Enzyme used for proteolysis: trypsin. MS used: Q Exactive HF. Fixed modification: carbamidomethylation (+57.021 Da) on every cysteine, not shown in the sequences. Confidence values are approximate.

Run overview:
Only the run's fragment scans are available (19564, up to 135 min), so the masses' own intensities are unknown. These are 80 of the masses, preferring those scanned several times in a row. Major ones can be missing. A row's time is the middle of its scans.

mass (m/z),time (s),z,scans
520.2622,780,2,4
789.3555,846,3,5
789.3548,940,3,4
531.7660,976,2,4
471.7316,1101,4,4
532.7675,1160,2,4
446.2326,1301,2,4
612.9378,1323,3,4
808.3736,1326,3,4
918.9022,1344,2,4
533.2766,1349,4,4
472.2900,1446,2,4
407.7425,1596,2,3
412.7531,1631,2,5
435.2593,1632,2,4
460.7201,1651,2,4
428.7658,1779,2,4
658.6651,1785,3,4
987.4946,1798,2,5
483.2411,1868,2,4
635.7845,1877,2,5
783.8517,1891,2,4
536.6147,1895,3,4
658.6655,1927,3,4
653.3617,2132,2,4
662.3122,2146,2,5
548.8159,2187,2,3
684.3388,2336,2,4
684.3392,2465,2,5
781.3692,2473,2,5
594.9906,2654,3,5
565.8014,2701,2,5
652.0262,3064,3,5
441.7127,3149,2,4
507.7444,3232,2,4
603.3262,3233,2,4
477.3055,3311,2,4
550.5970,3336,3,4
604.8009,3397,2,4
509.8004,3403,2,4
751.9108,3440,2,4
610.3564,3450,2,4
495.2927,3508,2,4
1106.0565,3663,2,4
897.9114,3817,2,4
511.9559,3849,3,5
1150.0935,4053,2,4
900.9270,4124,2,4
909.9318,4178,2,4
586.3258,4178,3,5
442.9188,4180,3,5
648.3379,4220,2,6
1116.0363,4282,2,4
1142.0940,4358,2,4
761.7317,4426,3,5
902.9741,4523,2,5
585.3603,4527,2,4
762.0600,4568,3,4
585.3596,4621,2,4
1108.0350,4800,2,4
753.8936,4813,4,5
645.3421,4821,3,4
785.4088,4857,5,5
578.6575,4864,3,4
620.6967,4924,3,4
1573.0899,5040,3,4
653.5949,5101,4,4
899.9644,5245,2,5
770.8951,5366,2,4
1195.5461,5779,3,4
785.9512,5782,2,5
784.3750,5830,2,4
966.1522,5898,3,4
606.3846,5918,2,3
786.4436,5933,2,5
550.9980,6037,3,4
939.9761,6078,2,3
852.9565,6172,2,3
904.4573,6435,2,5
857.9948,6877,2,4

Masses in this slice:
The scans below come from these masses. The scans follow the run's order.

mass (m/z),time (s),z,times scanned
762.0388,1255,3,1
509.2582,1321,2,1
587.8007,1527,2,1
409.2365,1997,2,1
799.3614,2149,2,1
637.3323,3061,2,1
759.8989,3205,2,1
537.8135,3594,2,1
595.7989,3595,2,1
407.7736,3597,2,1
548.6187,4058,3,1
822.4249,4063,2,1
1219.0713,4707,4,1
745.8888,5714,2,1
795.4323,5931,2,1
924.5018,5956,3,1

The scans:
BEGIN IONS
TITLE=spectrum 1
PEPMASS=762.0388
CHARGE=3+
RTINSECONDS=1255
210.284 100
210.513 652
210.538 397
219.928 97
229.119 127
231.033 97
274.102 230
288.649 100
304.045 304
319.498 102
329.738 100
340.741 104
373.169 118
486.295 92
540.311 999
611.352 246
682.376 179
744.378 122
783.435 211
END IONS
Sequence: SGEVEGTSSGSPVAQQTAAPPAQK
Posterior probability: 90%
Fragment annotation: y5 = 540.311 | y6 = 611.352 | y7 = 682.376 | y8 = 783.435 | b3 = 274.102 | b4 = 373.169 | internal EV = 229.119

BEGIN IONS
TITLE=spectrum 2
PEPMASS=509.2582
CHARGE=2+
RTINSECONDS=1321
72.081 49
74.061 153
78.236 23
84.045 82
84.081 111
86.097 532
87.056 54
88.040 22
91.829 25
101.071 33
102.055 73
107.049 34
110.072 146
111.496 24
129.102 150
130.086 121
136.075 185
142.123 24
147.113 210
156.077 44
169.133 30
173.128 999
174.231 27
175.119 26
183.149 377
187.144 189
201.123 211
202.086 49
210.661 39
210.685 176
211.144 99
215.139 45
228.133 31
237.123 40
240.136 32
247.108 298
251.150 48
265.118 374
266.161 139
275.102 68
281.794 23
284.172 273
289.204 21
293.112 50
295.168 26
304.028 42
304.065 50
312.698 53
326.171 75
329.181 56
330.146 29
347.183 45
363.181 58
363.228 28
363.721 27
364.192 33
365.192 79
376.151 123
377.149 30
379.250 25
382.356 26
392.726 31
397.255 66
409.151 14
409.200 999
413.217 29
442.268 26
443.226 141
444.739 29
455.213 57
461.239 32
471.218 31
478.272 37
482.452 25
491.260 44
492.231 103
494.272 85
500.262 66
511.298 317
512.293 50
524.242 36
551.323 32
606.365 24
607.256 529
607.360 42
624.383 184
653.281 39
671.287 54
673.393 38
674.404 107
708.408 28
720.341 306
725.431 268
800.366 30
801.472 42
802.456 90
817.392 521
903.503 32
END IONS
Sequence: SLPIDESEK
Posterior probability: 99%
Fragment annotation: y1 = 147.113 | y4 = 492.231 | y5 = 607.256 | y6 = 720.341 | y7 = 817.392 | y7^2 = 409.200 | b2 = 201.123 | y1-18 = 129.102 | y1-17 = 130.086 | y7-17 = 800.366 | a2 = 173.128 | internal LP-28 = 183.149 | internal LP = 211.144 | internal PID = 326.171 | internal PIDE = 455.213 | internal PIDESE = 671.287 | immonium E-18 = 84.045 | immonium K-17 = 84.081 | immonium L/I = 86.097 | immonium D = 88.040 | immonium E = 102.055

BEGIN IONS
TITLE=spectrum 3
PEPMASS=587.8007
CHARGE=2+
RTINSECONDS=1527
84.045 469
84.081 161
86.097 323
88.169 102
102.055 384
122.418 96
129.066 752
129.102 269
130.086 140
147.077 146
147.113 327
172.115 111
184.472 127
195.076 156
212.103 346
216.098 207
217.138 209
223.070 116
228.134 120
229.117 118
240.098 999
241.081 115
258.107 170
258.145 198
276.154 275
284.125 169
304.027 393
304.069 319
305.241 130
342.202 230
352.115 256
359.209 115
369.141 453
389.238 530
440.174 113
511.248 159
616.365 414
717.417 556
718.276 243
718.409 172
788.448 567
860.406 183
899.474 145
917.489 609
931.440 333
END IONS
Sequence: EQEATNILEK
Posterior probability: 99%
Fragment annotation: y1 = 147.113 | y2 = 276.154 | y3 = 389.238 | y5 = 616.365 | y6 = 717.417 | y6^2 = 359.209 | y7 = 788.448 | y8 = 917.489 | b2 = 258.107 | y1-18 = 129.102 | y1-17 = 130.086 | y2-18 = 258.145 | y8-18 = 899.474 | b2-18 = 240.098 | b2-17 = 241.081 | b3-18 = 369.141 | b4-18 = 440.174 | a1 = 102.055 | internal TN = 216.098 | internal NI = 228.134 | immonium E-18 = 84.045 | immonium K-17 = 84.081 | immonium L/I = 86.097

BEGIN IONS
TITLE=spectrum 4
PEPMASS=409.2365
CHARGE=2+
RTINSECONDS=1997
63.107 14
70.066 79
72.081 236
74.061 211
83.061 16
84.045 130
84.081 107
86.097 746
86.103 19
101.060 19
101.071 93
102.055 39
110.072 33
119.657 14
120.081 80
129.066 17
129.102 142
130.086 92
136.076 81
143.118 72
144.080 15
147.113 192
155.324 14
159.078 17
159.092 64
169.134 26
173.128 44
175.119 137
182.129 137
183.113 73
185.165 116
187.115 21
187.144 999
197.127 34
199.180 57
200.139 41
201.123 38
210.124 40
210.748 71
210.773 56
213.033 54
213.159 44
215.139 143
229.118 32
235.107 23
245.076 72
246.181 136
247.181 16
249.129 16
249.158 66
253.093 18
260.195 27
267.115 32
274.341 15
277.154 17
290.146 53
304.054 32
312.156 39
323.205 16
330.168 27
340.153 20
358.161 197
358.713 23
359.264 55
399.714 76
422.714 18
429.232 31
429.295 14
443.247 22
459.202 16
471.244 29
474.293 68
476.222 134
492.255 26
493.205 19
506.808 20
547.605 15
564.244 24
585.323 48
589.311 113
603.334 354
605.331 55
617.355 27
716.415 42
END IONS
Sequence: TLEDIVK
Posterior probability: 40%
Competing matches: TLEDLVK [40%]; TLDEVLK [20%]
Fragment annotation, assuming the first: y1 = 147.113 | y2 = 246.181 | y3 = 359.264 | y4 = 474.293 | y5 = 603.334 | y6 = 716.415 | y6^2 = 358.713 | b2 = 215.139 | b4 = 459.202 | y1-18 = 129.102 | y1-17 = 130.086 | y5-18 = 585.323 | b2-18 = 197.127 | a1 = 74.061 | a2 = 187.144 | internal IV-28 = 185.165 | internal DI-28 = 201.123 | internal IV = 213.159 | internal DI = 229.118 | internal ED = 245.076 | internal LED-18 = 340.153 | internal LED = 358.161 | internal LEDI = 471.244 | immonium V = 72.081 | immonium E-18 = 84.045 | immonium K-17 = 84.081 | immonium L/I = 86.097 | immonium E = 102.055

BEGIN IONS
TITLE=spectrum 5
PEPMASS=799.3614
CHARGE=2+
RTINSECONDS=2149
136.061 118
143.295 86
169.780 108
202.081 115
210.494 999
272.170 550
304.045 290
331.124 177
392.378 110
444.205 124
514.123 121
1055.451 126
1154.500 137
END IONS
Sequence: NSELVGDM[Oxidation]VYSDPR
Posterior probability: 90%
Fragment annotation: y2 = 272.170 | y9 = 1055.451 | y10 = 1154.500 | b2 = 202.081 | b3 = 331.124 | b4 = 444.205

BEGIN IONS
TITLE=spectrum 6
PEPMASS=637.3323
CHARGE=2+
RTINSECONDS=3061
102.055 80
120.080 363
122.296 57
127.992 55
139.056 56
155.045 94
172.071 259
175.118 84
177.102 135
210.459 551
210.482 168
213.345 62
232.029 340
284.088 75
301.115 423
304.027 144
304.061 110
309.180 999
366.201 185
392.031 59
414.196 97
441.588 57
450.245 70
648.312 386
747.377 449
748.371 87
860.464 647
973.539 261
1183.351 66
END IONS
Sequence: NGEILVMENVR
Posterior probability: 99%
Fragment annotation: y1 = 175.118 | y5 = 648.312 | y6 = 747.377 | y7 = 860.464 | y8 = 973.539 | b2 = 172.071 | b3 = 301.115 | b4 = 414.196 | b2-17 = 155.045 | b3-17 = 284.088 | immonium E = 102.055

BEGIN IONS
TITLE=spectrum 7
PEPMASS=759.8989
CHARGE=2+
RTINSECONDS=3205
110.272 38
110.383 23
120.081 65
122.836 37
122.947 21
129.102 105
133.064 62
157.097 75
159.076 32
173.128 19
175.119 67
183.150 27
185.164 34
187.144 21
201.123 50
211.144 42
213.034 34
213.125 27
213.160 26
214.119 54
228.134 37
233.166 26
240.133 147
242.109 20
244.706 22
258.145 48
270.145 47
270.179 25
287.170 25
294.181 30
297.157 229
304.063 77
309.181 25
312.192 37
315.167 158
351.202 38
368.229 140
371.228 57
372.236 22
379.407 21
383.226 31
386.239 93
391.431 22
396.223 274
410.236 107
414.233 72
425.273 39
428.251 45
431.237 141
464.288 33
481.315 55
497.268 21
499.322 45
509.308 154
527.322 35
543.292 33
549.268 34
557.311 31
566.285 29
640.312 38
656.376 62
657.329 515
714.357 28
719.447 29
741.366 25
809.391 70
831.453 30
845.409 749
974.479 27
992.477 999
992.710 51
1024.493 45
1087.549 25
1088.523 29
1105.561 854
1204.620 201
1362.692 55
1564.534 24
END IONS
Sequence: GVGTVLFSTPEGAQR
Posterior probability: 99%
Fragment annotation: y1 = 175.119 | y4 = 431.237 | y6 = 657.329 | y8 = 845.409 | y9 = 992.477 | y10 = 1105.561 | y11 = 1204.620 | y13 = 1362.692 | b2 = 157.097 | b3 = 214.119 | b4 = 315.167 | b5 = 414.233 | b6 = 527.322 | y6-17 = 640.312 | y9-18 = 974.479 | y10-18 = 1087.549 | y10-17 = 1088.523 | b4-18 = 297.157 | b5-18 = 396.223 | b6-18 = 509.308 | b7-18 = 656.376 | a2 = 129.102 | a4 = 287.170 | a5 = 386.239 | a6 = 499.322 | internal GT = 159.076 | internal TV-28 = 173.128 | internal VL-28 = 185.164 | internal TV = 201.123 | internal VL = 213.160 | internal VGT-18 = 240.133 | internal VGT = 258.145 | internal GTVL = 371.228 | immonium F = 120.081

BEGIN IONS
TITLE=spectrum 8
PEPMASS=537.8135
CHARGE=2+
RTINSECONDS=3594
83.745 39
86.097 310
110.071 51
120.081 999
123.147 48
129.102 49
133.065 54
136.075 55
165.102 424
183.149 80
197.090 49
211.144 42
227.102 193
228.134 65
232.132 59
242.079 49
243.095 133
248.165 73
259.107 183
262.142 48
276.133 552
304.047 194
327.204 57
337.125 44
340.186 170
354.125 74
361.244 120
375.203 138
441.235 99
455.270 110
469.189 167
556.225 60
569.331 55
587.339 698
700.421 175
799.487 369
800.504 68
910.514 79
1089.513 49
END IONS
Sequence: FQVIPELTK
Posterior probability: 99%
Fragment annotation: y3 = 361.244 | y5 = 587.339 | y6 = 700.421 | y7 = 799.487 | b2 = 276.133 | b3 = 375.203 | y1-18 = 129.102 | y5-18 = 569.331 | y8-18^2 = 455.270 | b2-17 = 259.107 | internal IP-28 = 183.149 | internal IP = 211.144 | internal PE = 227.102 | internal QV = 228.134 | internal IPE = 340.186 | internal PELT = 441.235 | immonium L/I = 86.097 | immonium F = 120.081

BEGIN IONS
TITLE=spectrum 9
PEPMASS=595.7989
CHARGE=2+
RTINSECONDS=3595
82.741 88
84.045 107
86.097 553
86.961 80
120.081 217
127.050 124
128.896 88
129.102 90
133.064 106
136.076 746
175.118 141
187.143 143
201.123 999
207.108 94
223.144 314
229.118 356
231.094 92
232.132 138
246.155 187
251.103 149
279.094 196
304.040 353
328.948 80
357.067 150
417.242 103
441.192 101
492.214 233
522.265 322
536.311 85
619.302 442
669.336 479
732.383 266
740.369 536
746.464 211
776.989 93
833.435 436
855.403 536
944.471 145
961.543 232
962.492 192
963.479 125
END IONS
Sequence: DLETISDELR
Posterior probability: 99%
Fragment annotation: y1 = 175.118 | y3 = 417.242 | y5 = 619.302 | y6 = 732.383 | y7 = 833.435 | y8 = 962.492 | b2 = 229.118 | y8-18 = 944.471 | b4-18 = 441.192 | a2 = 201.123 | immonium E-18 = 84.045 | immonium L/I = 86.097

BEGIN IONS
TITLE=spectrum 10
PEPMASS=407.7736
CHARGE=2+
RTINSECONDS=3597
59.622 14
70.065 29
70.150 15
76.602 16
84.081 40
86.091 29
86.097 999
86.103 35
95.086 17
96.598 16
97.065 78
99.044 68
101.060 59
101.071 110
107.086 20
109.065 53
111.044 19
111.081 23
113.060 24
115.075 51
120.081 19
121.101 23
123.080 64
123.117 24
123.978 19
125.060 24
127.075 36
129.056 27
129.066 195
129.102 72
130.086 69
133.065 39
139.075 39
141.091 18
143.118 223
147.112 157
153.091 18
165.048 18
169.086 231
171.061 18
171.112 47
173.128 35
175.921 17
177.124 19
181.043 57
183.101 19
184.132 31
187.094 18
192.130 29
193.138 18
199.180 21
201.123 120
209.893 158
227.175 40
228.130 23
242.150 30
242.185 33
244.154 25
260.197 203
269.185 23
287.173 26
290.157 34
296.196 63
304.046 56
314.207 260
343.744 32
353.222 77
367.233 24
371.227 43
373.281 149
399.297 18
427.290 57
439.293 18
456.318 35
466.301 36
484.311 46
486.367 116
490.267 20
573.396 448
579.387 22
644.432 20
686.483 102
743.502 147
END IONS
Sequence: AGLSLLLK
Posterior probability: 99%
Fragment annotation: y1 = 147.112 | y2 = 260.197 | y3 = 373.281 | y4 = 486.367 | y5 = 573.396 | y6 = 686.483 | y6^2 = 343.744 | y7 = 743.502 | b2 = 129.066 | b3 = 242.150 | y1-18 = 129.102 | y1-17 = 130.086 | y2-18 = 242.185 | a2 = 101.071 | internal GL-28 = 143.118 | internal GL = 171.112 | internal LS-28 = 173.128 | internal LL-28 = 199.180 | internal LS = 201.123 | internal LL = 227.175 | internal LSL-18 = 296.196 | internal LSL = 314.207 | internal GLSL = 371.227 | internal LSLL = 427.290 | immonium K-17 = 84.081 | immonium L/I = 86.097

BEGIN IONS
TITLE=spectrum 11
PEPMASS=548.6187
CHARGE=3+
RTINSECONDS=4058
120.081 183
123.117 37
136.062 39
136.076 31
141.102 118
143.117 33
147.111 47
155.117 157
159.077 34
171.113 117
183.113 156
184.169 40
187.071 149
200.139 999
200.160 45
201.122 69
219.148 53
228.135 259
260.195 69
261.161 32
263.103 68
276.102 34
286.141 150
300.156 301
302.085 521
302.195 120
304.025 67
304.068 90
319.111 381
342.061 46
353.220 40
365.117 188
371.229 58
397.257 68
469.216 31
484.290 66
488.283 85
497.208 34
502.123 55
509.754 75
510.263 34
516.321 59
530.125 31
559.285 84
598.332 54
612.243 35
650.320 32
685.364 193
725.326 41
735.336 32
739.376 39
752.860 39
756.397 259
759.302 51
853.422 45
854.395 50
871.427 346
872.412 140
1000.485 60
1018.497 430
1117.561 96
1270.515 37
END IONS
Sequence: NILGEVFDASNSHLK
Posterior probability: 99%
Fragment annotation: y1 = 147.111 | y2 = 260.195 | y3 = 397.257 | y4 = 484.290 | y5 = 598.332 | y6 = 685.364 | y7 = 756.397 | y8 = 871.427 | y9 = 1018.497 | y9^2 = 509.754 | y10 = 1117.561 | y10^2 = 559.285 | b2 = 228.135 | y7-17 = 739.376 | y8-18 = 853.422 | y8-17 = 854.395 | y9-18 = 1000.485 | b5-17 = 510.263 | a2 = 200.139 | internal LG-28 = 143.117 | internal AS = 159.077 | internal LG = 171.113 | internal GE = 187.071 | internal FD = 263.103 | internal GEV = 286.141 | internal LGE = 300.156 | immonium F = 120.081

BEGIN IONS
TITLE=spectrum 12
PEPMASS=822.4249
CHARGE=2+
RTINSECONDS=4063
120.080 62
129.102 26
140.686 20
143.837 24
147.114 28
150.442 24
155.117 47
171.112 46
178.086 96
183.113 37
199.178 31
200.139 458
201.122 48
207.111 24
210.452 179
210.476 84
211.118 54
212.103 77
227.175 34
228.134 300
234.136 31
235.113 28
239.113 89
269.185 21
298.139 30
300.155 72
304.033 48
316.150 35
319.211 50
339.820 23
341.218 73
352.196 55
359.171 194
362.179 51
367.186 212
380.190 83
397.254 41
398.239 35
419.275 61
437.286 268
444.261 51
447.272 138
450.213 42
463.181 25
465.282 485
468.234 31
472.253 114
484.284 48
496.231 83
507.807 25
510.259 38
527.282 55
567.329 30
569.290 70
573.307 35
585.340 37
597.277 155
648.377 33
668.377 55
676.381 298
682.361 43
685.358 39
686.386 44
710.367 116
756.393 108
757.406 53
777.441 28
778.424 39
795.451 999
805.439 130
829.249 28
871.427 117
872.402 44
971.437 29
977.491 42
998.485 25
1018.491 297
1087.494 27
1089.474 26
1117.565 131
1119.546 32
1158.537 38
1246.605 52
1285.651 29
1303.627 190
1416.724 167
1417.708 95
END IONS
The same neutral mass as scan 11, in a different charge state and at about the same time. Shared peaks include scan 11's y1, y3, y4, y6, y7, y8, y9 and y10.
Sequence: NILGEVFDASNSHLK
Posterior probability: 99%
Fragment annotation: y1 = 147.114 | y3 = 397.254 | y4 = 484.284 | y6 = 685.358 | y7 = 756.393 | y8 = 871.427 | y9 = 1018.491 | y10 = 1117.565 | y11 = 1246.605 | y12 = 1303.627 | y13 = 1416.724 | b2 = 228.134 | b3 = 341.218 | b4 = 398.239 | b5 = 527.282 | y1-18 = 129.102 | b5-17 = 510.259 | a2 = 200.139 | internal LGE = 300.155 | immonium F = 120.080

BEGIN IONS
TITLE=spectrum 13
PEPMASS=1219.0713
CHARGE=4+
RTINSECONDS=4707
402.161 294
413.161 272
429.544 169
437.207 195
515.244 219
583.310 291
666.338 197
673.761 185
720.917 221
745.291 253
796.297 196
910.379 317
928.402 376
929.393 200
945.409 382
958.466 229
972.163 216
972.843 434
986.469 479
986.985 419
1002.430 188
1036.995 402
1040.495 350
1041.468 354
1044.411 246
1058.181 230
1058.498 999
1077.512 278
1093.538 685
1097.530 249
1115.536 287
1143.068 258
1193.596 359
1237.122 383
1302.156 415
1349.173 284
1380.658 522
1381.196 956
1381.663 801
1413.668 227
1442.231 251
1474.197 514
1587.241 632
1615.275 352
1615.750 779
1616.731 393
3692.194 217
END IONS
Sequence: unidentified

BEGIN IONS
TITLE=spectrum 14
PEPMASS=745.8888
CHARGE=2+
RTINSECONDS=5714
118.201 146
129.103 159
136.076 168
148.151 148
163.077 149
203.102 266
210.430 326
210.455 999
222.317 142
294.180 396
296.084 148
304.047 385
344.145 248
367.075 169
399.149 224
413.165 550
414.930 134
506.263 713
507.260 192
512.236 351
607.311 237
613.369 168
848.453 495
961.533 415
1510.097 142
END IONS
Sequence: DDLSVLGALTPDFK
Posterior probability: 90%
Fragment annotation: y2 = 294.180 | y4 = 506.263 | y5 = 607.311 | y8 = 848.453 | y9 = 961.533 | b3 = 344.145 | y1-18 = 129.103 | b4-18 = 413.165 | b5-18 = 512.236

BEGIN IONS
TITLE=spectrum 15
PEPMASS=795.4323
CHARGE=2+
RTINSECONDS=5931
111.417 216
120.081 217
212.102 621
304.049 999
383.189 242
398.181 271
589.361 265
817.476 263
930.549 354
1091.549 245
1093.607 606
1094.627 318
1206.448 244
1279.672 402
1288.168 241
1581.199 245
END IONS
Sequence: VPNWYLDISLLEK
Posterior probability: 90%
Fragment annotation: y5 = 589.361 | y7 = 817.476 | y8 = 930.549 | y9 = 1093.607 | y10 = 1279.672 | internal PNW = 398.181

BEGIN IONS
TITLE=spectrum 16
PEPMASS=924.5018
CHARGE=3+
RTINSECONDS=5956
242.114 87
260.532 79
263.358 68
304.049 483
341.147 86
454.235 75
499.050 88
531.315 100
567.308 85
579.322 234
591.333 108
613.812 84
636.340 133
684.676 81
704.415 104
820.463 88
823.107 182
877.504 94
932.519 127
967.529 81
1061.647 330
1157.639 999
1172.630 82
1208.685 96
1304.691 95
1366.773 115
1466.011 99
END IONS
Sequence: KLPPDVQVALFSATM[Oxidation]PQDILELTTK
Posterior probability: 90%
Fragment annotation: y5 = 591.333 | y6 = 704.415 | y8 = 932.519 | y10 = 1157.639 | y10^2 = 579.322 | y11 = 1304.691 | b8 = 877.504 | b10 = 1061.647 | b10^2 = 531.315 | b11 = 1208.685 | b13 = 1366.773 | internal PQD = 341.147 | internal PQDIL = 567.308

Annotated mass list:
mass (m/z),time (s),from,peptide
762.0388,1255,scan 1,SGEVEGTSSGSPVAQQTAAPPAQK
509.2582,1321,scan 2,SLPIDESEK
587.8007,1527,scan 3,EQEATNILEK
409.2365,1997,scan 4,TLEDIVK (only a guess)
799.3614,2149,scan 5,NSELVGDM[Oxidation]VYSDPR
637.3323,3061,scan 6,NGEILVMENVR
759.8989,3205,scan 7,GVGTVLFSTPEGAQR
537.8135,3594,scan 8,FQVIPELTK
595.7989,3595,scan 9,DLETISDELR
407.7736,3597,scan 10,AGLSLLLK
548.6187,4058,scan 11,NILGEVFDASNSHLK
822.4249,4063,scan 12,NILGEVFDASNSHLK
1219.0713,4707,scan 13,no label
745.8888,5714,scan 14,DDLSVLGALTPDFK
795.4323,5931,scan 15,VPNWYLDISLLEK
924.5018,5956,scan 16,KLPPDVQVALFSATM[Oxidation]PQDILELTTK